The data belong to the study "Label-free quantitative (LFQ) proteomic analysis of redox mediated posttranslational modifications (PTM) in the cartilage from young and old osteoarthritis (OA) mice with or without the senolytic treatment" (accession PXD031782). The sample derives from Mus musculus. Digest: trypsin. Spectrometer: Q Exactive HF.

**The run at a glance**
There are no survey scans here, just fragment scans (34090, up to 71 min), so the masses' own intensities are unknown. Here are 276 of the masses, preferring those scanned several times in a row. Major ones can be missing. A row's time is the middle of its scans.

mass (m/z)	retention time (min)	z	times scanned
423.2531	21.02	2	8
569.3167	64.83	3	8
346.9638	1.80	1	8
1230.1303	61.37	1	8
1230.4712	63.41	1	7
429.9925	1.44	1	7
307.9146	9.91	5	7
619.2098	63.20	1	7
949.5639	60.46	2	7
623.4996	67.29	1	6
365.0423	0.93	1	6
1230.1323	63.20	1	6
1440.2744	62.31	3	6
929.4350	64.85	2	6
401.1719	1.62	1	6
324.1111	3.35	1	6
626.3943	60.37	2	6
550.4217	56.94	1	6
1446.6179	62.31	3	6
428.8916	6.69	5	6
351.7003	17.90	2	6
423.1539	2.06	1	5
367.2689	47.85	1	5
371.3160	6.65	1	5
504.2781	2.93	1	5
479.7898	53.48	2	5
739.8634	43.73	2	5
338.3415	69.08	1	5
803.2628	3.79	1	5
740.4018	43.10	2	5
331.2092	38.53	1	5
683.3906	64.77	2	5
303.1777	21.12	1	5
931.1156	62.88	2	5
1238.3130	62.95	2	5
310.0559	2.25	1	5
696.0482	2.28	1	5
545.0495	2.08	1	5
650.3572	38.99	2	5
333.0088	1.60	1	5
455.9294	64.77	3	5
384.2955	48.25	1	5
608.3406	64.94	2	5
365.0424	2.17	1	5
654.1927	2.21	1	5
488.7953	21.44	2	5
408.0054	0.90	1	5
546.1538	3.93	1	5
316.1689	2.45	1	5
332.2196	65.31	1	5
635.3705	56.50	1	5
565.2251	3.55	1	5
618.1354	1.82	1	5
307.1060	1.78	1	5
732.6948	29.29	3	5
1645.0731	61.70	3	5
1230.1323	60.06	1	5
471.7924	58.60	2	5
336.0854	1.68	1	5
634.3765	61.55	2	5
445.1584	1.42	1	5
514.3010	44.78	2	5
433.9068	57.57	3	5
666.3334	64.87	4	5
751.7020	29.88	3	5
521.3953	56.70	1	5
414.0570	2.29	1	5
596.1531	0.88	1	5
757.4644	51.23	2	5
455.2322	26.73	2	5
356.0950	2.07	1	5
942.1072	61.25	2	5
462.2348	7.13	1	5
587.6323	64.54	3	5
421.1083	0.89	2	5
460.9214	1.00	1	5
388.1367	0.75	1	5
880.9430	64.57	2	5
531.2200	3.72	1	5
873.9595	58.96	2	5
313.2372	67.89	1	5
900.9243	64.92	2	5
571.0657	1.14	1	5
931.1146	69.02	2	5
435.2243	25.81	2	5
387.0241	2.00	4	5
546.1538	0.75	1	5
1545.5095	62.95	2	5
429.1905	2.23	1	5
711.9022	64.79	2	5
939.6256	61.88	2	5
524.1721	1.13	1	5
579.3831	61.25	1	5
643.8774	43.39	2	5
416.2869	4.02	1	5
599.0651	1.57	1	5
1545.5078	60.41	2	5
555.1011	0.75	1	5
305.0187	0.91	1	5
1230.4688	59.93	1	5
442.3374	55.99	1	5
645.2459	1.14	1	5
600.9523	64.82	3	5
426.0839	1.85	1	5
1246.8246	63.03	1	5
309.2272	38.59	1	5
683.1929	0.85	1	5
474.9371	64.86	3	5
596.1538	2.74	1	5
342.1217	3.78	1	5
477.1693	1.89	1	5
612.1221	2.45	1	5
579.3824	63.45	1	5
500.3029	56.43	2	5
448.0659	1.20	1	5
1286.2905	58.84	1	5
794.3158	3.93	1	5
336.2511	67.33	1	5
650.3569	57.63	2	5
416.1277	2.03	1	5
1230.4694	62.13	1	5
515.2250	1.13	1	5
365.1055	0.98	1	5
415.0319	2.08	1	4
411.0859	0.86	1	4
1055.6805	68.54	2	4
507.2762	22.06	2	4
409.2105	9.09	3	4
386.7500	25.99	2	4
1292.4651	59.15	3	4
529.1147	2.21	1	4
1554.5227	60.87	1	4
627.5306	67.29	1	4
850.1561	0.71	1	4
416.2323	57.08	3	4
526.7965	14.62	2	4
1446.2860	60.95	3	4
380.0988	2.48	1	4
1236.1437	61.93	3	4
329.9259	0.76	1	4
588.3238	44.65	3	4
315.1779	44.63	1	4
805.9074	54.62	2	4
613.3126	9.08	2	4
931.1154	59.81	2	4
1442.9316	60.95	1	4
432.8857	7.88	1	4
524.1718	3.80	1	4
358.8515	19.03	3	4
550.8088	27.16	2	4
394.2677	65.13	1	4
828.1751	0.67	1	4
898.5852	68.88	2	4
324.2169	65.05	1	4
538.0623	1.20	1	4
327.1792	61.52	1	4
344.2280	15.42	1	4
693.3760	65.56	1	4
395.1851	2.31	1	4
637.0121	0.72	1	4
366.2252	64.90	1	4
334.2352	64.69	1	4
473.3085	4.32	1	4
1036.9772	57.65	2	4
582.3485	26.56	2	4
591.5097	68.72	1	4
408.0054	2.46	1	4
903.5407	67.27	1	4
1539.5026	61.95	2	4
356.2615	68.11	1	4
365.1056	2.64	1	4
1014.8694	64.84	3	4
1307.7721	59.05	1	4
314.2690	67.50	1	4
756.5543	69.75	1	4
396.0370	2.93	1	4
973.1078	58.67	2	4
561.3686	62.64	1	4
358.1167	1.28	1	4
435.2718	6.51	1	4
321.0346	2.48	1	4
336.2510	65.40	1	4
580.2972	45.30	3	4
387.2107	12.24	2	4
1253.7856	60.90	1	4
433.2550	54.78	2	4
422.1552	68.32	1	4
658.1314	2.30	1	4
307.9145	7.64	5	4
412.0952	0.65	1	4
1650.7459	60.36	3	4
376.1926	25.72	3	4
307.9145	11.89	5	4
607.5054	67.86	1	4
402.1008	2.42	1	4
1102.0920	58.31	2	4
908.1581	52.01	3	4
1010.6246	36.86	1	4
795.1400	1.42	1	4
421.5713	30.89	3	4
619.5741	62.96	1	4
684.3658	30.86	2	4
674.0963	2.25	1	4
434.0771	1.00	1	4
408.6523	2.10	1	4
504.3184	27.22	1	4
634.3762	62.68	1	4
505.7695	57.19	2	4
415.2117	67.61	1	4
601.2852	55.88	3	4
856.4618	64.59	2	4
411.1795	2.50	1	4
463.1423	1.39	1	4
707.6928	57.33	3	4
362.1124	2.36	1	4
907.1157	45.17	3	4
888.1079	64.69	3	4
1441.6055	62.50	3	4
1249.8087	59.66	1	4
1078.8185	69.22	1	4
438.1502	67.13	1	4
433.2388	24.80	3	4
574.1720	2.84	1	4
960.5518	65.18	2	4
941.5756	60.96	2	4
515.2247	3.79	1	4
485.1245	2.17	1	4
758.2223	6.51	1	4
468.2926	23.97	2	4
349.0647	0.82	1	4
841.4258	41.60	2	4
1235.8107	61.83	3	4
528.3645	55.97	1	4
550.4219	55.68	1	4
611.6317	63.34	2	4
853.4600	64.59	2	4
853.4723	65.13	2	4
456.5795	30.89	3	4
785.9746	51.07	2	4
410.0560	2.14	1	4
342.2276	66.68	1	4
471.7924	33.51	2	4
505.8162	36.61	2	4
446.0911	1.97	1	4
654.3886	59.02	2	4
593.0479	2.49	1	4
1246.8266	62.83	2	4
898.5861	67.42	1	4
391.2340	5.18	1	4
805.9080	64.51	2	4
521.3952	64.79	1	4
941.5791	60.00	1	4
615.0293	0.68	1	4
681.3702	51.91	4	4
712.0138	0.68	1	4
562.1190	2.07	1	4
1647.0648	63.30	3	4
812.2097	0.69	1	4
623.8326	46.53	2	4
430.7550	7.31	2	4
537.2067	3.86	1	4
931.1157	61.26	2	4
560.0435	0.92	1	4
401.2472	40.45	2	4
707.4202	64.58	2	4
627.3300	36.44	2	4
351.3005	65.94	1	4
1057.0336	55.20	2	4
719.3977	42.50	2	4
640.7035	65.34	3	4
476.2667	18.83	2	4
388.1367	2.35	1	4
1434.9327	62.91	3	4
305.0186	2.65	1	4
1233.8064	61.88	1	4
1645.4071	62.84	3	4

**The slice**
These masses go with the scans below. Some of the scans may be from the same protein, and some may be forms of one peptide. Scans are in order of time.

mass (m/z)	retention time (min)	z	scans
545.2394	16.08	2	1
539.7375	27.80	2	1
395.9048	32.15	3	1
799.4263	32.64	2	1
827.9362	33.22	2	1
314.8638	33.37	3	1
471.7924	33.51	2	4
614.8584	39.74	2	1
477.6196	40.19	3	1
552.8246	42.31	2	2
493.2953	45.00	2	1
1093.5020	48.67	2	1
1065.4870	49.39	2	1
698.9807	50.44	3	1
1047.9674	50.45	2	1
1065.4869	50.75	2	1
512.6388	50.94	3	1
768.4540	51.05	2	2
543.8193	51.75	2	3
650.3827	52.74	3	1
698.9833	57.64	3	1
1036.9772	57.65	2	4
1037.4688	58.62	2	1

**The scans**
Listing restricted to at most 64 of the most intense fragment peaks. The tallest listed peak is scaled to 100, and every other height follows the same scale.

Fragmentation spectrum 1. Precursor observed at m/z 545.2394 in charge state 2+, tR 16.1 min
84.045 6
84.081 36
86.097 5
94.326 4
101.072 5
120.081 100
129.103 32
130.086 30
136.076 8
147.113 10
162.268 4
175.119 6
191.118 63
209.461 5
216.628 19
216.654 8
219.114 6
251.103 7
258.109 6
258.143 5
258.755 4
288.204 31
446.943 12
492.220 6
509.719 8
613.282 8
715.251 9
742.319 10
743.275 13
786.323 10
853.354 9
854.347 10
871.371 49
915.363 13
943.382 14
Peaks accounted for: 84.045 imm E-H2O | 84.081 imm K-NH3 | 120.081 imm F | 129.103 y1-H2O | 130.086 y1-NH3 | 147.113 y1 | 191.118 a2 | 219.114 b2 | 258.143 y2-H2O | 509.719 y8 2+ | 613.282 y5 | 715.251 b6 | 742.319 y6 | 853.354 y7-H2O | 854.347 y7-NH3 | 871.371 y7 | 943.382 b8
Proposed sequence: AFEEESVEK, carrying a sodium ion in place of a proton (+21.982 Da) at an undetermined site, probable, 90%
Protein: Chitinase-like protein 3 (Chil3, O35744)

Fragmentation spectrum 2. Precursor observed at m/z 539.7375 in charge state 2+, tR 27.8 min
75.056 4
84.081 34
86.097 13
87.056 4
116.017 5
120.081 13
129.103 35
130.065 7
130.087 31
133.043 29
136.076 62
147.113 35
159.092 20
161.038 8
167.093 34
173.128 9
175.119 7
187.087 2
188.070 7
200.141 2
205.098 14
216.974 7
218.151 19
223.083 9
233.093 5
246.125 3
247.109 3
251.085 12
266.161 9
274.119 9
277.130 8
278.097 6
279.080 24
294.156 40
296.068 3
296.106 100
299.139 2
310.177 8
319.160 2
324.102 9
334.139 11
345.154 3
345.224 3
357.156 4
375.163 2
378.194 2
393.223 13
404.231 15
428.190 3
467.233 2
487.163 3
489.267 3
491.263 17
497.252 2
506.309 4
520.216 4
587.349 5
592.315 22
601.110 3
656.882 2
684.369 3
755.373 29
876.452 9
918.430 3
Peaks accounted for: 84.081 imm K-NH3 | 129.103 y1-H2O | 130.087 y1-NH3 | 133.043 a1 | 136.076 imm Y | 147.113 y1 | 159.092 imm W | 200.141 y2-H2O | 218.151 y2 | 246.125 int. SW-CO | 274.119 int. SW | 296.106 a2 | 324.102 b2 | 345.154 int. SWA | 378.194 y6 2+ | 404.231 y3 | 487.163 b3 | 491.263 y4 | 592.315 y5 | 755.373 y6 | 918.430 y7
Proposed sequence: C[+57.0215]YYTSWAK, confident, 99%
Protein: Chitinase-like protein 3 (Chil3, O35744) (or a close relative)

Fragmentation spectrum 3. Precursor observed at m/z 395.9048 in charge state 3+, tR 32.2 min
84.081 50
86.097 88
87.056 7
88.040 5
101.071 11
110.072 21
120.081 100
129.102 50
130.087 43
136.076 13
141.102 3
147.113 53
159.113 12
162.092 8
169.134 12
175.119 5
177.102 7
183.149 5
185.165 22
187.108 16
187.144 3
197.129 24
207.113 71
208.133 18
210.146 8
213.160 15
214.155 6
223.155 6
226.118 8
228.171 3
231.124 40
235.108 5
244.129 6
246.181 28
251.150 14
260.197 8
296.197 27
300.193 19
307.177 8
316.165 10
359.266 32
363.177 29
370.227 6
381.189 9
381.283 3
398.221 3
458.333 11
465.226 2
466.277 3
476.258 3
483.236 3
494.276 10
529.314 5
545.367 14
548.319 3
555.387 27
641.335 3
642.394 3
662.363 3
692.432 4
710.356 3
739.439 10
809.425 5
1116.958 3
Peaks accounted for: 84.081 imm K-NH3 | 86.097 imm L/I | 88.040 a1 | 110.072 imm H | 120.081 imm F | 129.102 y1-H2O | 130.087 y1-NH3 | 147.113 y1 | 159.113 int. SV-CO | 185.165 int. VL-CO | 187.108 int. SV | 207.113 int. FS-CO | 213.160 int. VL | 223.155 int. HL-CO | 226.118 b2-H2O | 228.171 y2-H2O | 235.108 int. FS | 244.129 b2 | 246.181 y2 | 251.150 int. HL | 300.193 int. SVL | 359.266 y3 | 363.177 b3-H2O | 381.189 b3 | 398.221 int. HLF | 458.333 y4 | 466.277 a4 | 476.258 b4-H2O | 494.276 b4 | 545.367 y5 | 641.335 b5 | 692.432 y6 | 710.356 b6-H2O | 809.425 b7-H2O
Proposed sequence: DKHLFSVLVK, confident, 99%
Protein: Chitinase-like protein 3 (Chil3, O35744)

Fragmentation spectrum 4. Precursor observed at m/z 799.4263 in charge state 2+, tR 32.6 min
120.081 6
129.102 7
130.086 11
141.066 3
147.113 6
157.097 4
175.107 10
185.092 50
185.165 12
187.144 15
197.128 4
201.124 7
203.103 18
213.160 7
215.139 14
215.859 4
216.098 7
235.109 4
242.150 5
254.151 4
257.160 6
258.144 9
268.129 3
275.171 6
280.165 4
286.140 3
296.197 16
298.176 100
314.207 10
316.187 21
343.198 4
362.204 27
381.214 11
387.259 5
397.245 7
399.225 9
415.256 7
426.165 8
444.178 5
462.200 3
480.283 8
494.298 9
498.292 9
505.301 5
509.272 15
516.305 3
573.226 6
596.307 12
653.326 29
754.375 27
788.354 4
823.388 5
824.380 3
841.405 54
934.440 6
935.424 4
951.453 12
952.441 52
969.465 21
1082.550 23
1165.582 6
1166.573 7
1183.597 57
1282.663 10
Peaks accounted for: 120.081 imm F | 129.102 y1-H2O | 130.086 y1-NH3 | 147.113 y1 | 175.107 a2 | 185.092 b2-H2O | 185.165 int. LV-CO | 187.144 int. TL-CO | 197.128 int. TL-H2O | 201.124 int. VT | 203.103 b2 | 213.160 int. LV | 215.139 int. TL | 216.098 int. QS | 235.109 int. SF | 242.150 int. IQ | 257.160 y2-H2O | 258.144 y2-NH3 | 275.171 y2 | 296.197 int. TLV-H2O | 298.176 b3-H2O | 314.207 int. TLV | 316.187 b3 | 343.198 int. TIQ | 362.204 y3 | 387.259 a4 | 397.245 b4-H2O | 415.256 b4 | 498.292 b5-H2O | 509.272 y4 | 516.305 b5 | 596.307 y5 | 653.326 y6 | 754.375 y7 | 823.388 y8-H2O | 824.380 y8-NH3 | 841.405 y8 | 951.453 y9-H2O | 952.441 y9-NH3 | 969.465 y9 | 1082.550 y10 | 1165.582 y11-H2O | 1166.573 y11-NH3 | 1183.597 y11 | 1282.663 y12
Proposed sequence: TTLVTIQSTGSFSQK, confident, 99%
Protein: Murinoglobulin-1 (Mug1, P28665)

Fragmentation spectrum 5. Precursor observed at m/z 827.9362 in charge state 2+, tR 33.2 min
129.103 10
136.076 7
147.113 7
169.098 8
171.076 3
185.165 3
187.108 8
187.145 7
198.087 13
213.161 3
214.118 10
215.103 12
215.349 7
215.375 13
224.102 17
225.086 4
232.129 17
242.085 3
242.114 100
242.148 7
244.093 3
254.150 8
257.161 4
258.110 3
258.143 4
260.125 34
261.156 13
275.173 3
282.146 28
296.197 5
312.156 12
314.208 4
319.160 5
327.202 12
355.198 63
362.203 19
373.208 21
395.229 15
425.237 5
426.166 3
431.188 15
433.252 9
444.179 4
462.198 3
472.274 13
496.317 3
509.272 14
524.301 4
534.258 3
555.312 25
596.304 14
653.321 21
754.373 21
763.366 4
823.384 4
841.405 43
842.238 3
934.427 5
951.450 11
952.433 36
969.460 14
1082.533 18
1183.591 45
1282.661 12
Relative to scan 4, the neutral mass is about 57.02 Da heavier. The peaks in common include scan 4's y5, y6, y7, y8, y9, y10, y11 and y12. Shifted by that mass: that scan's b2 to 260.125, b3 to 373.208, b4 to 472.274.
Peaks accounted for: 129.103 y1-H2O | 147.113 y1 | 185.165 int. LV-CO | 213.161 int. LV | 232.129 a2 | 242.114 b2-H2O | 242.148 int. IQ | 257.161 y2-H2O | 258.143 y2-NH3 | 260.125 b2 | 275.173 y2 | 296.197 int. TLV-H2O | 314.208 int. TLV | 355.198 b3-H2O | 362.203 y3 | 373.208 b3 | 472.274 b4 | 509.272 y4 | 555.312 b5-H2O | 596.304 y5 | 653.321 y6 | 754.373 y7 | 823.384 y8-H2O | 841.405 y8 | 951.450 y9-H2O | 952.433 y9-NH3 | 969.460 y9 | 1082.533 y10 | 1183.591 y11 | 1282.661 y12
Proposed sequence: [+57.0215]-TTLVTIQSTGSFSQK, likely, 70%
Protein: Murinoglobulin-1 (Mug1, P28665), if the peptide is right

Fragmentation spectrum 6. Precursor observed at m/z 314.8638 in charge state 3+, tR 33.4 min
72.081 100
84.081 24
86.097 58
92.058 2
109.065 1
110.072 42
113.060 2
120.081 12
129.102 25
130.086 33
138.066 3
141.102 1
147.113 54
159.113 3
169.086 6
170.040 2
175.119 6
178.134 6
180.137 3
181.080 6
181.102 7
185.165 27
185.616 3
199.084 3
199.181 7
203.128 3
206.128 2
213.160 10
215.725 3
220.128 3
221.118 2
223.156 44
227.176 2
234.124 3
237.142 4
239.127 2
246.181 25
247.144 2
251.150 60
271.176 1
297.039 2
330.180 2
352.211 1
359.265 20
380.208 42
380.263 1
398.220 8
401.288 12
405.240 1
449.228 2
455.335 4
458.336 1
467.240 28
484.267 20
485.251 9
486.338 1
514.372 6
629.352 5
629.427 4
Relative to scan 3, this peptide measures about 243.12 Da lighter. Shared peaks include scan 3's y1, y2, y3 and y4. Shifted by that mass: that scan's b4 to 251.150 (b2 here), b5 to 398.220 (b3 here).
Peaks accounted for: 72.081 imm V | 84.081 imm K-NH3 | 86.097 imm L/I | 110.072 imm H | 120.081 imm F | 129.102 y1-H2O | 130.086 y1-NH3 | 147.113 y1 | 180.137 y3 2+ | 185.165 int. VL-CO | 213.160 int. VL | 223.156 a2 | 234.124 b4-H2O 2+ | 246.181 y2 | 251.150 b2 | 359.265 y3 | 380.208 b3-H2O | 398.220 b3 | 458.336 y4 | 467.240 b4-H2O | 485.251 b4
Proposed sequence: HLFSVLVK, confident, 99%
Protein: Chitinase-like protein 3 (Chil3, O35744)

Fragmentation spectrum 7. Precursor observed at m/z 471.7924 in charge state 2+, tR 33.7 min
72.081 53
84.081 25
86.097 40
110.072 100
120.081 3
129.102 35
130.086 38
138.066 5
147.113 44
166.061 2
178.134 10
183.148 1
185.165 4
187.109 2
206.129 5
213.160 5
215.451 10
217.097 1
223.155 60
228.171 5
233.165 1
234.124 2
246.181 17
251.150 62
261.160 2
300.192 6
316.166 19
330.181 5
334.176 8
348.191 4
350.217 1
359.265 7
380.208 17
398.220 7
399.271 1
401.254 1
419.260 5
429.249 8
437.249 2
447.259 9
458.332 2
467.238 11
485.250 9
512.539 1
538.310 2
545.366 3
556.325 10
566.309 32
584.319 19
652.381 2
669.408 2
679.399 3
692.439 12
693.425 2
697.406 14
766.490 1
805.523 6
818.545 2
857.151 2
The same neutral mass as scan 6, at another charge and at about the same time. Shared peaks include scan 6's b2, b3, b4, y1, y2, y3 and y4.
Peaks accounted for: 72.081 imm V | 84.081 imm K-NH3 | 86.097 imm L/I | 110.072 imm H | 120.081 imm F | 129.102 y1-H2O | 130.086 y1-NH3 | 147.113 y1 | 185.165 int. VL-CO | 187.109 int. SV | 213.160 int. VL | 223.155 a2 | 228.171 y2-H2O | 233.165 int. LF-CO | 234.124 b4-H2O 2+ | 246.181 y2 | 251.150 b2 | 261.160 int. LF | 300.192 int. SVL | 316.166 int. FSV-H2O | 330.181 int. LFS-H2O | 334.176 int. FSV | 348.191 int. LFS | 359.265 y3 | 380.208 b3-H2O | 398.220 b3 | 447.259 int. LFSV | 458.332 y4 | 467.238 b4-H2O | 485.250 b4 | 545.366 y5 | 556.325 a5 | 566.309 b5-H2O | 584.319 b5 | 669.408 a6 | 679.399 b6-H2O | 692.439 y6 | 697.406 b6 | 805.523 y7
Proposed sequence: HLFSVLVK, confident, 99%
Protein: Chitinase-like protein 3 (Chil3, O35744)

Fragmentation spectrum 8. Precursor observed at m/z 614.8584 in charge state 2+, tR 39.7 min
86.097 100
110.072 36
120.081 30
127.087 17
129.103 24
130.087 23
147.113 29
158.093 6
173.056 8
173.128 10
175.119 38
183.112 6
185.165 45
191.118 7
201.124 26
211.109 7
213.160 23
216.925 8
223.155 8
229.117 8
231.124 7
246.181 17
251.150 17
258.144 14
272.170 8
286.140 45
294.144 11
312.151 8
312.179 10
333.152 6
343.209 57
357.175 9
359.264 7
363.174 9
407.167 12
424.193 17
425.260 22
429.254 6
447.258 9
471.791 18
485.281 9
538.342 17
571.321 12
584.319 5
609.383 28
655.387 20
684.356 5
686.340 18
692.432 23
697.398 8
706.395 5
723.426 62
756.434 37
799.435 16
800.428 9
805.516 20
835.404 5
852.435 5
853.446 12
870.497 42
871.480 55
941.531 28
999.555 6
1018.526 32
Against scan 3, the neutral mass is about 43.01 Da heavier. Recurring here: scan 3's y1, y2, y3 and y6. Shifted by that mass: that scan's b3 to 424.193.
Peaks accounted for: 86.097 imm L/I | 110.072 imm H | 120.081 imm F | 129.103 y1-H2O | 130.087 y1-NH3 | 147.113 y1 | 246.181 y2 | 359.264 y3 | 407.167 b3-NH3 | 424.193 b3 | 447.258 int. LFSV | 471.791 y8 2+ | 692.432 y6 | 805.516 y7 | 852.435 b7-H2O
Proposed sequence: [+43.0058]-DKHLFSVLVK, likely, 75%
Protein: Chitinase-like protein 3 (Chil3, O35744), if the peptide is right

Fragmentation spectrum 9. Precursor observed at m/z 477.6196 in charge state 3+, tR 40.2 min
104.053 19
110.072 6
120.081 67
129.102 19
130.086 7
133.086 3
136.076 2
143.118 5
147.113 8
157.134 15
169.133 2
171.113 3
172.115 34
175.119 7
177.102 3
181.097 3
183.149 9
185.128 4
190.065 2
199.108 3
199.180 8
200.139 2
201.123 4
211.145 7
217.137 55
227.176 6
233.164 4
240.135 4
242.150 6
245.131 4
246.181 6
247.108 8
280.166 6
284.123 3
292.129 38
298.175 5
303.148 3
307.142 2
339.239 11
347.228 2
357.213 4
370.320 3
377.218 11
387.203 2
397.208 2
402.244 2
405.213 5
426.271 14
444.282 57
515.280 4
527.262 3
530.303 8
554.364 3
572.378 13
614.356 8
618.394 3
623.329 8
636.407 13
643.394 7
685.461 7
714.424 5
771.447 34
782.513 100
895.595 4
Peaks accounted for: 104.053 imm M | 120.081 imm F | 129.102 y1-H2O | 130.086 y1-NH3 | 147.113 y1 | 171.113 int. PT-CO | 181.097 int. PT-H2O | 183.149 int. IP-CO | 199.108 int. PT | 201.123 int. LS | 211.145 int. IP | 217.137 a2 | 245.131 b2 | 246.181 y2 | 280.166 int. PTV-H2O | 292.129 int. SGF | 298.175 int. PTV | 339.239 int. PLK | 347.228 y3 | 405.213 int. LSGF | 426.271 y4-H2O | 444.282 y4 | 554.364 y5-H2O | 572.378 y5 | 636.407 int. PLKPTV | 685.461 y6 | 782.513 y7 | 895.595 y8
Proposed sequence: MLSGFIPLKPTVK, confident, 99%
Protein: Murinoglobulin-1 (Mug1, P28665) (or a close relative)

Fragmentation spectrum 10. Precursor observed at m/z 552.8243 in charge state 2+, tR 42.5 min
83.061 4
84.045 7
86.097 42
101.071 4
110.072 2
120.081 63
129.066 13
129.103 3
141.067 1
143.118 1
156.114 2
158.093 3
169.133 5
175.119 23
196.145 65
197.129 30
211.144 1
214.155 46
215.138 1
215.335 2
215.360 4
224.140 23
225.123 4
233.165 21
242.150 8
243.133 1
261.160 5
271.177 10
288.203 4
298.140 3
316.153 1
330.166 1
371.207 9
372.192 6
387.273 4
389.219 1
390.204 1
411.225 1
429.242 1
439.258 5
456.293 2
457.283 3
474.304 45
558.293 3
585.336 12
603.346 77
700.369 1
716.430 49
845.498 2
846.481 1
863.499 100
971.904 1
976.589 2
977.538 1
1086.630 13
Peaks accounted for: 84.045 imm Q-NH3 | 86.097 imm L/I | 101.071 a1 | 120.081 imm F | 158.093 y1-NH3 | 175.119 y1 | 214.155 a2 | 215.138 int. IQ[+0.9840]-CO | 224.140 b2-H2O | 225.123 b2-NH3 | 233.165 int. IF-CO | 242.150 b2 | 243.133 int. IQ[+0.9840] | 261.160 int. IF | 271.177 y2-NH3 | 288.203 y2 | 298.140 int. Q[+0.9840]SV-H2O | 316.153 int. Q[+0.9840]SV | 330.166 int. IQ[+0.9840]S | 371.207 b3-H2O | 372.192 b3-NH3 | 387.273 y3 | 389.219 b3 | 390.204 int. FIQ[+0.9840] | 456.293 y4-H2O | 474.304 y4 | 585.336 y5-H2O | 603.346 y5 | 700.369 b6-H2O | 716.430 y6 | 863.499 y7 | 976.589 y8
Proposed sequence: QIFIQ[+0.9840]SVIR, confident, 99%
Protein: Chitinase-like protein 3 (Chil3, O35744)

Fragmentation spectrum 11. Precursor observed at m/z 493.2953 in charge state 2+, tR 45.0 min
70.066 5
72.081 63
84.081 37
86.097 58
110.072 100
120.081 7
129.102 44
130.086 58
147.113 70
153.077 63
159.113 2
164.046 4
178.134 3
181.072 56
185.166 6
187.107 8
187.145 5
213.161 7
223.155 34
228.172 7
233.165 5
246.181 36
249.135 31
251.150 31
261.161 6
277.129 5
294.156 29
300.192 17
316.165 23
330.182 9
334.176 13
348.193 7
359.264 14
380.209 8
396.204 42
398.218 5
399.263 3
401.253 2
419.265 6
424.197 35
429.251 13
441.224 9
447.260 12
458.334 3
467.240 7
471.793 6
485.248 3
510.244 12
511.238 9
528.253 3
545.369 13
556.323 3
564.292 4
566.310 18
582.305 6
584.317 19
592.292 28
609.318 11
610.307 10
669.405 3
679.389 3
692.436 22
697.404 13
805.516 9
Relative to scan 7, this peptide measures about 43.01 Da heavier. Shared peaks include that scan's y1, y2, y3, y4, y5, y6 and y7. Moved by the same mass: scan 7's b2 to 294.156, b3 to 441.224, b4 to 528.253.
Peaks accounted for: 72.081 imm V | 84.081 imm K-NH3 | 86.097 imm L/I | 110.072 imm H | 120.081 imm F | 129.102 y1-H2O | 130.086 y1-NH3 | 147.113 y1 | 153.077 a1 | 159.113 int. SV-CO | 181.072 b1 | 185.166 int. VL-CO | 187.107 int. SV | 213.161 int. VL | 228.172 y2-H2O | 233.165 int. LF-CO | 246.181 y2 | 261.161 int. LF | 294.156 b2 | 300.192 int. SVL | 316.165 int. FSV-H2O | 330.182 int. LFS-H2O | 334.176 int. FSV | 348.193 int. LFS | 359.264 y3 | 399.263 int. SVLV | 441.224 b3 | 447.260 int. LFSV | 458.334 y4 | 510.244 b4-H2O | 528.253 b4 | 545.369 y5 | 609.318 b5-H2O | 692.436 y6 | 805.516 y7
Proposed sequence: [+43.0058]-HLFSVLVK, probable, 90%
Protein: Chitinase-like protein 3 (Chil3, O35744)

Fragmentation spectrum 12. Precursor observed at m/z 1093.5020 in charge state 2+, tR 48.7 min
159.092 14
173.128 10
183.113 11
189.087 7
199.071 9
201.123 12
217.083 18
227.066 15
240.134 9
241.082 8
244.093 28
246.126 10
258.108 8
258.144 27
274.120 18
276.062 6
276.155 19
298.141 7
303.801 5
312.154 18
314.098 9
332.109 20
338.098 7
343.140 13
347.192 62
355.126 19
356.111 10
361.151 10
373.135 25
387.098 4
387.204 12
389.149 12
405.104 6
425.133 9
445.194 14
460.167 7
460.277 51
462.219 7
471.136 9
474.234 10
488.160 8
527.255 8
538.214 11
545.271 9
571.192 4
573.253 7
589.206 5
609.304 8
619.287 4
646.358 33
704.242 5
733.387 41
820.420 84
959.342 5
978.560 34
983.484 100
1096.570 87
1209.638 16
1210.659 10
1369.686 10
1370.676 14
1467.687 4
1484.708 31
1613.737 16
Peaks accounted for: 159.092 imm W | 173.128 a2 | 183.113 b2-H2O | 189.087 int. SE-CO | 199.071 int. SE-H2O | 201.123 b2 | 217.083 int. SE | 244.093 int. DQ | 246.126 int. C[+57.0215]I-CO | 258.108 int. QE | 258.144 y2-H2O | 274.120 int. C[+57.0215]I | 276.062 int. DC[+57.0215] | 276.155 y2 | 312.154 b3-H2O | 314.098 int. SED-H2O | 332.109 int. SED | 343.140 int. SSW-H2O | 347.192 y3 | 355.126 int. EDQ-H2O | 361.151 int. SSW | 373.135 int. EDQ | 387.204 int. C[+57.0215]IL | 389.149 int. DC[+57.0215]I | 445.194 b4 | 460.167 int. SEDQ | 460.277 y4 | 474.234 int. SSWL | 488.160 int. DQED | 573.253 b5 | 646.358 y5 | 733.387 y6 | 820.420 y7 | 959.342 b8-H2O | 983.484 y8 | 1096.570 y9 | 1369.686 y11 | 1467.687 y12-NH3 | 1484.708 y12 | 1613.737 y13
Proposed sequence: LSEDQEDC[+57.0215]ILYSSWLAEK, confident, 99%
Protein: Murinoglobulin-1 (Mug1, P28665)

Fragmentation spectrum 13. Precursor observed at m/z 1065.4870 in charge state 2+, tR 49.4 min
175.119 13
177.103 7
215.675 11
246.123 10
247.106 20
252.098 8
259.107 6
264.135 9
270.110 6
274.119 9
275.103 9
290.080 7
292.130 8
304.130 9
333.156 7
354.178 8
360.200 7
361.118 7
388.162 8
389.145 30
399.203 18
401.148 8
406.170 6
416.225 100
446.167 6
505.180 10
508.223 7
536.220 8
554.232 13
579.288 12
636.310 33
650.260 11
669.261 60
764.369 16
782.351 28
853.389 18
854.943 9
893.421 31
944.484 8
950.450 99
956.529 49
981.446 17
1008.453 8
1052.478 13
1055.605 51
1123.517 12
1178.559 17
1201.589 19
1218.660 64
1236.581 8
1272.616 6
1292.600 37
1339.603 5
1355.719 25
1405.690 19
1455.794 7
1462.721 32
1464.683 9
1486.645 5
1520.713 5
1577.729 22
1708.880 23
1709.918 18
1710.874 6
Peaks accounted for: none
Proposed sequence: not identified

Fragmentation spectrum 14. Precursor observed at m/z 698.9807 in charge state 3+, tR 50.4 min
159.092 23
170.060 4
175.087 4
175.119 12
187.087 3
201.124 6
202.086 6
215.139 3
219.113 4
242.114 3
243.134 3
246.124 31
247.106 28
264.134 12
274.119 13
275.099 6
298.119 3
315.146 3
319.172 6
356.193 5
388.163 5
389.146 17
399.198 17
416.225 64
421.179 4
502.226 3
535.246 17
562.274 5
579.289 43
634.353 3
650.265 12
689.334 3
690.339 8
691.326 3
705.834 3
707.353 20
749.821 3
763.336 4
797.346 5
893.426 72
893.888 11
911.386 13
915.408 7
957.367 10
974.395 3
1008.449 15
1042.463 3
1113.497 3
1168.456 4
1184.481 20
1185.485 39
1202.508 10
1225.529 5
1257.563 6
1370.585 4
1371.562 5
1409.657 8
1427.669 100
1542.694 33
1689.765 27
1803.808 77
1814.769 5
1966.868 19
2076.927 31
Peaks accounted for: none
Proposed sequence: unknown

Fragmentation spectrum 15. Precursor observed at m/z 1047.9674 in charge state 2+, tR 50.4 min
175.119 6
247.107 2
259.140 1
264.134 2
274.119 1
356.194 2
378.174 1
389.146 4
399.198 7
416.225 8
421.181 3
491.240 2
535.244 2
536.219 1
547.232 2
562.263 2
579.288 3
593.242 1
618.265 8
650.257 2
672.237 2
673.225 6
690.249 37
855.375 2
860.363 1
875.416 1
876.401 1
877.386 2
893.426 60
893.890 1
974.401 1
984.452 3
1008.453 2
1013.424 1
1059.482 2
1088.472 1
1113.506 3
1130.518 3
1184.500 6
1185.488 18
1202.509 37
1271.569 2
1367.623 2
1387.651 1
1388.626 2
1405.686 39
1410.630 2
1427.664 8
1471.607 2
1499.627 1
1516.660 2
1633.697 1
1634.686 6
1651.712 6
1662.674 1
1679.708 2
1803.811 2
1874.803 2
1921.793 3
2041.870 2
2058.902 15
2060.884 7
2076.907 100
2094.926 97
Peaks accounted for: 175.119 y1 | 264.134 a2 | 274.119 b2-H2O | 378.174 a3 | 389.146 b3-NH3 | 399.198 y4-NH3 | 416.225 y4 | 536.219 b4-NH3 | 562.263 y5-NH3 | 579.288 y5 | 672.237 b5-H2O | 673.225 b5-NH3 | 690.249 b5 | 860.363 b7 | 875.416 y7-H2O | 876.401 y7-NH3 | 893.426 y7 | 893.890 y15-NH3 2+ | 974.401 b8 | 1008.453 y8 | 1184.500 b10-H2O | 1185.488 b10-NH3 | 1202.509 b10 | 1405.686 y12 | 1499.627 b12-NH3 | 1516.660 b12 | 1651.712 a13 | 1662.674 b13-NH3 | 1679.708 b13 | 1803.811 y15 | 2094.926 precursor
Proposed sequence: QYNFDGLNLDWQYPGSR with a sodium ion in place of a proton (+21.982 Da) (unlocalised), probable, 90%
Protein: Chitinase-like protein 3 (Chil3, O35744) (or a close relative)

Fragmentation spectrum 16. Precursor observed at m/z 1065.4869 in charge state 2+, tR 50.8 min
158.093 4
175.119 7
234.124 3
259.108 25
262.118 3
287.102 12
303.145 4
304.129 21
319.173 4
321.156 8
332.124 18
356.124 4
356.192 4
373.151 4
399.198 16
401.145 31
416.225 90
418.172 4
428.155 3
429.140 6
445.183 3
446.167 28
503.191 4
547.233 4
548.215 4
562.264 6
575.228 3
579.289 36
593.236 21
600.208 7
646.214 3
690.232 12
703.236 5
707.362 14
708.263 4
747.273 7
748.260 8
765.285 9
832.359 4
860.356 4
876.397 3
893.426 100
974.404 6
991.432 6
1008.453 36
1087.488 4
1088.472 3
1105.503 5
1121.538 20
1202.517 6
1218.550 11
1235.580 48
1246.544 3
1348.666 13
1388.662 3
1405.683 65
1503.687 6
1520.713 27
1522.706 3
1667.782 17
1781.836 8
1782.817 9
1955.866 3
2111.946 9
Peaks accounted for: none
Proposed sequence: no confident match

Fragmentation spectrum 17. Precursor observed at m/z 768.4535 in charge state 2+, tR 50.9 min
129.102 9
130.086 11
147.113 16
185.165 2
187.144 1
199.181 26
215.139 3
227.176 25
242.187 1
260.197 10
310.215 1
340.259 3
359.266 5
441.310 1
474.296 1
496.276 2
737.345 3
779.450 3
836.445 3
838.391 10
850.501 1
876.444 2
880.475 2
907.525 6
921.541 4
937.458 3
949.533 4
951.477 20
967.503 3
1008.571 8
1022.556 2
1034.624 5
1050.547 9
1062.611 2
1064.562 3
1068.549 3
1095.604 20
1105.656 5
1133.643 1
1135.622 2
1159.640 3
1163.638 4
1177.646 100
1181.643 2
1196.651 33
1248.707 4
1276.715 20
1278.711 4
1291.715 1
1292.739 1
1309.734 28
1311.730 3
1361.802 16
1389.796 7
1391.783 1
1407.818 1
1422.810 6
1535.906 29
Peaks accounted for: none
Proposed sequence: no confident match

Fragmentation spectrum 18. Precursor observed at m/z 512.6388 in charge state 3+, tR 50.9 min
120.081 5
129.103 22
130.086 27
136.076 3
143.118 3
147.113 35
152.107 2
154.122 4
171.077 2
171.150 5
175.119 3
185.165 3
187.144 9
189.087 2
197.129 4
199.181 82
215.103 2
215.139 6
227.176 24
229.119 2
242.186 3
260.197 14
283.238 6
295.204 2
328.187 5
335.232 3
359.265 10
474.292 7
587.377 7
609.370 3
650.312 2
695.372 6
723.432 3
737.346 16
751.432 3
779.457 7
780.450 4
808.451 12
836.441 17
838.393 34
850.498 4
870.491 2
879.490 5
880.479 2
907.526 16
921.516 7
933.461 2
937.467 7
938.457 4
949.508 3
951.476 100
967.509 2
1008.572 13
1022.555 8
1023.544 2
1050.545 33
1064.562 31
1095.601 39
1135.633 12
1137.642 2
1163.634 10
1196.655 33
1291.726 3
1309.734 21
Peaks accounted for: none
Proposed sequence: no peptide assigned

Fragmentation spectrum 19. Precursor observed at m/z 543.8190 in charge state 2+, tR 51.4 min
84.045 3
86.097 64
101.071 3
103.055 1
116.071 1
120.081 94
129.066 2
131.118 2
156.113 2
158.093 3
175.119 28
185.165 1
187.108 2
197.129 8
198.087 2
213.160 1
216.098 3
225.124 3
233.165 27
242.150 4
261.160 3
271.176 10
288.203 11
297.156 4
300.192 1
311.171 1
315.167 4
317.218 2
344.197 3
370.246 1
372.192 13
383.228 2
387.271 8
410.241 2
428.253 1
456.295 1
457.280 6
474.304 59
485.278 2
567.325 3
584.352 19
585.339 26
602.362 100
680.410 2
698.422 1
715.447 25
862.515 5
Relative to scan 10, this peptide measures about 18.01 Da lighter. The peaks in common include scan 10's y1, y2, y3 and y4.
Peaks accounted for: 84.045 a1 | 86.097 imm L/I | 101.071 imm Q | 120.081 imm F | 158.093 y1-NH3 | 175.119 y1 | 185.165 int. VI-CO | 187.108 int. SV | 197.129 a2 | 198.087 int. QS-H2O | 213.160 int. VI | 216.098 int. QS | 225.124 b2 | 233.165 int. IF-CO | 242.150 int. IQ | 261.160 int. IF | 271.176 y2-NH3 | 288.203 y2 | 297.156 int. QSV-H2O | 300.192 int. SVI | 315.167 int. QSV | 344.197 a3 | 370.246 y3-NH3 | 372.192 b3 | 387.271 y3 | 428.253 int. IQSV | 456.295 y4-H2O | 457.280 y4-NH3 | 474.304 y4 | 485.278 b4 | 584.352 y5-H2O | 585.339 y5-NH3 | 602.362 y5 | 698.422 y6-NH3 | 715.447 y6 | 862.515 y7
Proposed sequence: [-17.0265]-QIFIQSVIR, confident, 99%
Protein: Chitinase-like protein 3 (Chil3, O35744)

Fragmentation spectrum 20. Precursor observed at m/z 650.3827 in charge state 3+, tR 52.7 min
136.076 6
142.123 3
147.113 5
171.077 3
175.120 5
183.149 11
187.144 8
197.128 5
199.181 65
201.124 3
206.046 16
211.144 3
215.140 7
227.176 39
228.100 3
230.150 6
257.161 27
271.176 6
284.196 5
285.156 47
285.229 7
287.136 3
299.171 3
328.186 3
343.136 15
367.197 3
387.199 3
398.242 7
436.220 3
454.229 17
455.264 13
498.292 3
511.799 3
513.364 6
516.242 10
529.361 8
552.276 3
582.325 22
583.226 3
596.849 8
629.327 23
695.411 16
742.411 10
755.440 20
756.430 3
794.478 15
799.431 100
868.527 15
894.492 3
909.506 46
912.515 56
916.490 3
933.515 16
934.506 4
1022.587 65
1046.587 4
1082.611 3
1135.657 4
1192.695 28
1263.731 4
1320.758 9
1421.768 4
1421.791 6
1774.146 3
Peaks accounted for: 136.076 imm Y | 147.113 y1 | 187.144 int. LT-CO | 197.128 int. LT-H2O | 199.181 a2 | 215.140 int. LT | 227.176 b2 | 284.196 int. GII | 287.136 int. TGAG | 299.171 int. GAGI | 328.186 int. IDV | 367.197 y3 | 436.220 y4-H2O | 454.229 y4 | 511.799 y9 2+ | 582.325 y5 | 596.849 y11 2+ | 695.411 y6 | 794.478 y7 | 909.506 y8 | 1022.587 y9 | 1192.695 y11 | 1263.731 y12 | 1320.758 y13 | 1421.791 y14
Proposed sequence: LLLTSTGAGIIDVIKSGYK, confident, 99%
Protein: Chitinase-like protein 3 (Chil3, O35744)

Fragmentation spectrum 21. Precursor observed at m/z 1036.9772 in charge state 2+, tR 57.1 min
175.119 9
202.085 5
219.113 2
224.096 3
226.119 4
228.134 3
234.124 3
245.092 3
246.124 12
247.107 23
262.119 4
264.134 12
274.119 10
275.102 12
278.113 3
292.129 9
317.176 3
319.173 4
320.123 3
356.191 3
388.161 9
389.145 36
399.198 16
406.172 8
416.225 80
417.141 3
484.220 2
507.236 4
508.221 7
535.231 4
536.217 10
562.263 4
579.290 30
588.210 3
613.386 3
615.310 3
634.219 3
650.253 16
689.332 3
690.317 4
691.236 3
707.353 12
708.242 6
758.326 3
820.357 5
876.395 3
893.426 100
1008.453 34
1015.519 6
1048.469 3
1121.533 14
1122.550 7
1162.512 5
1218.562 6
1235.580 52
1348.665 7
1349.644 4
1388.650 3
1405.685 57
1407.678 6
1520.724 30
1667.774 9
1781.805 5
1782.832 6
Relative to scan 15, the neutral mass is about 21.98 Da lighter. The peaks in common include that scan's y1, y4, y5, y7, y8 and y12.
Peaks accounted for: 175.119 y1 | 228.134 int. LN | 234.124 int. NF-CO | 262.119 int. NF | 264.134 a2 | 274.119 b2-H2O | 275.102 b2-NH3 | 278.113 int. YN | 292.129 b2 | 319.173 y3 | 320.123 int. FDG | 388.161 b3-H2O | 389.145 b3-NH3 | 399.198 y4-NH3 | 406.172 b3 | 416.225 y4 | 535.231 b4-H2O | 536.217 b4-NH3 | 562.263 y5-NH3 | 579.290 y5 | 650.253 b5-H2O | 689.332 y6-H2O | 690.317 y6-NH3 | 707.353 y6 | 820.357 b7-H2O | 876.395 y7-NH3 | 893.426 y7 | 1008.453 y8 | 1048.469 b9-NH3 | 1121.533 y9 | 1162.512 b10-H2O | 1218.562 y10-NH3 | 1235.580 y10 | 1348.665 y11 | 1388.650 y12-NH3 | 1405.685 y12 | 1520.724 y13 | 1667.774 y14
Proposed sequence: QYNFDGLNLDWQYPGSR, confident, 99%
Protein: Chitinase-like protein 3 (Chil3, O35744) (or a close relative)

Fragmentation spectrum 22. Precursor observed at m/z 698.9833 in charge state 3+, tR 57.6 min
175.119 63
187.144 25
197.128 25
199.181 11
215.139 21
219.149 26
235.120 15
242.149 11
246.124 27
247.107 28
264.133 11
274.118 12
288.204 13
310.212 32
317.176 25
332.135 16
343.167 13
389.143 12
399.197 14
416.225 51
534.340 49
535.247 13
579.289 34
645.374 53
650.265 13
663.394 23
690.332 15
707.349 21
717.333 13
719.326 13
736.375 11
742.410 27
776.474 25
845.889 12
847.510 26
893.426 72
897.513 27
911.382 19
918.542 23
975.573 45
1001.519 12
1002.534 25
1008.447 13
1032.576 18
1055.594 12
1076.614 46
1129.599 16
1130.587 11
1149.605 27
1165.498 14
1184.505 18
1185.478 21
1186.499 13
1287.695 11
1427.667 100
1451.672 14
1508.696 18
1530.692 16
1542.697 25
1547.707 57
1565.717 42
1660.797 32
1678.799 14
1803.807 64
Same neutral mass as scan 15, at another charge, but 7 min later. Recurring here: that scan's y1, y4, y5, y7, y8 and y15.
Peaks accounted for: 175.119 y1 | 264.133 a2 | 274.118 b2-H2O | 389.143 b3-NH3 | 399.197 y4-NH3 | 416.225 y4 | 579.289 y5 | 707.349 y6 | 893.426 y7 | 1008.447 y8 | 1184.505 b10-H2O | 1185.478 b10-NH3 | 1542.697 y13 | 1803.807 y15
Proposed sequence: QYNFDGLNLDWQYPGSR + a sodium ion in place of a proton (+21.982 Da) (site open), probable, 90%
Protein: Chitinase-like protein 3 (Chil3, O35744) (or a close relative)

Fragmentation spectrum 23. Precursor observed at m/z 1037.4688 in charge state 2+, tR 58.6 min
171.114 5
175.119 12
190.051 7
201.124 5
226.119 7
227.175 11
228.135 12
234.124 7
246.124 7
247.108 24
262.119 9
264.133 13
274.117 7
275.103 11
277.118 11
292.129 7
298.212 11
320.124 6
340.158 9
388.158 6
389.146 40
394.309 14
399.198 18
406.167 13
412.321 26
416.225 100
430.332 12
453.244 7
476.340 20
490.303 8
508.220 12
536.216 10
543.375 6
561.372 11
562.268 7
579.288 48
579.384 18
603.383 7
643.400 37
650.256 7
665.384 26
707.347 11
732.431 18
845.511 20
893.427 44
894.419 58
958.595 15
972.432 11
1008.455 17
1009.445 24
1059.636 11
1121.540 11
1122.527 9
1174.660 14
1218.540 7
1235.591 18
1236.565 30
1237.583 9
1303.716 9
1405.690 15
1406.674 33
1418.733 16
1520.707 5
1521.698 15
Compared with scan 21, this peptide measures about 0.98 Da heavier. Shared peaks include that scan's b2, y1, y4, y5, y6, y7, y8 and y9. Moved by the same mass: that scan's y10 to 1236.565, y12 to 1406.674, y13 to 1521.698.
Peaks accounted for: 171.114 int. GL | 175.119 y1 | 234.124 int. NF-CO | 262.119 int. NF | 264.133 a2 | 274.117 b2-H2O | 275.103 b2-NH3 | 292.129 b2 | 320.124 int. FDG | 388.158 b3-H2O | 389.146 b3-NH3 | 399.198 y4-NH3 | 416.225 y4 | 536.216 b4-NH3 | 562.268 y5-NH3 | 579.288 y5 | 650.256 b5-H2O | 707.347 y6 | 893.427 y7 | 1008.455 y8 | 1121.540 y9 | 1236.565 y10 | 1406.674 y12 | 1521.698 y13
Proposed sequence: QYNFDGLN[+0.9840]LDWQYPGSR, probable, 95%
Protein: Chitinase-like protein 3 (Chil3, O35744) (or a close relative)

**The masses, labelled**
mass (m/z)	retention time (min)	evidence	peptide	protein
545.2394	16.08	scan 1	AFEEESVEK + a sodium ion in place of a proton (+21.982 Da) (site open)	Chil3
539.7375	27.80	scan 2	C[+57.0215]YYTSWAK	Chil3 (or a close relative)
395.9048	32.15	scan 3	DKHLFSVLVK	Chil3
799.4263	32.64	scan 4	TTLVTIQSTGSFSQK	Mug1
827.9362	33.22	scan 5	[+57.0215]-TTLVTIQSTGSFSQK (uncertain)	Mug1, if the peptide is right
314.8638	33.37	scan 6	HLFSVLVK	Chil3
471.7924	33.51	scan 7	HLFSVLVK	Chil3
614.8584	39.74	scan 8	[+43.0058]-DKHLFSVLVK (uncertain)	Chil3, if the peptide is right
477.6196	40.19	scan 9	MLSGFIPLKPTVK	Mug1 (or a close relative)
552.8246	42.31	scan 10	QIFIQ[+0.9840]SVIR	Chil3
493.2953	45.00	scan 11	[+43.0058]-HLFSVLVK	Chil3
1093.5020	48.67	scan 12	LSEDQEDC[+57.0215]ILYSSWLAEK	Mug1
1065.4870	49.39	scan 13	unlabelled	-
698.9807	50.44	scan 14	unlabelled	-
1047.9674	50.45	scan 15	QYNFDGLNLDWQYPGSR, carrying a sodium ion in place of a proton (+21.982 Da) at an undetermined site	Chil3 (or a close relative)
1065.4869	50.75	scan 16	unlabelled	-
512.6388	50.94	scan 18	unlabelled	-
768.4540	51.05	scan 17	unlabelled	-
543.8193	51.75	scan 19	[-17.0265]-QIFIQSVIR	Chil3
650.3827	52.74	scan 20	LLLTSTGAGIIDVIKSGYK	Chil3
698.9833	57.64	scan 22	QYNFDGLNLDWQYPGSR and a sodium ion in place of a proton (+21.982 Da), position not fixed by the fragments	Chil3 (or a close relative)
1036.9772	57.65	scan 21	QYNFDGLNLDWQYPGSR	Chil3 (or a close relative)
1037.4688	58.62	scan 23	QYNFDGLN[+0.9840]LDWQYPGSR	Chil3 (or a close relative)

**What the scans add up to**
- Scans 1, 2, 3, 6, 7, 10, 11, 15, 19, 20, 21, 22 and 23: 7 peptides of Chitinase-like protein 3 (Chil3, O35744). These scans cover residues 26-33, 117-125, 129-145, 151-160, 165-173 and 178-196 of its 398 residues. 2 of the peptides could also come from a close relative. Scan 8 may belong here too.
- Scans 4, 9 and 12: 3 peptides of Murinoglobulin-1 (Mug1, P28665). These scans cover residues 627-644, 1277-1291 and 1387-1399 of its 1476 residues. 1 of the peptides could also come from a close relative. Scan 5 may belong here too.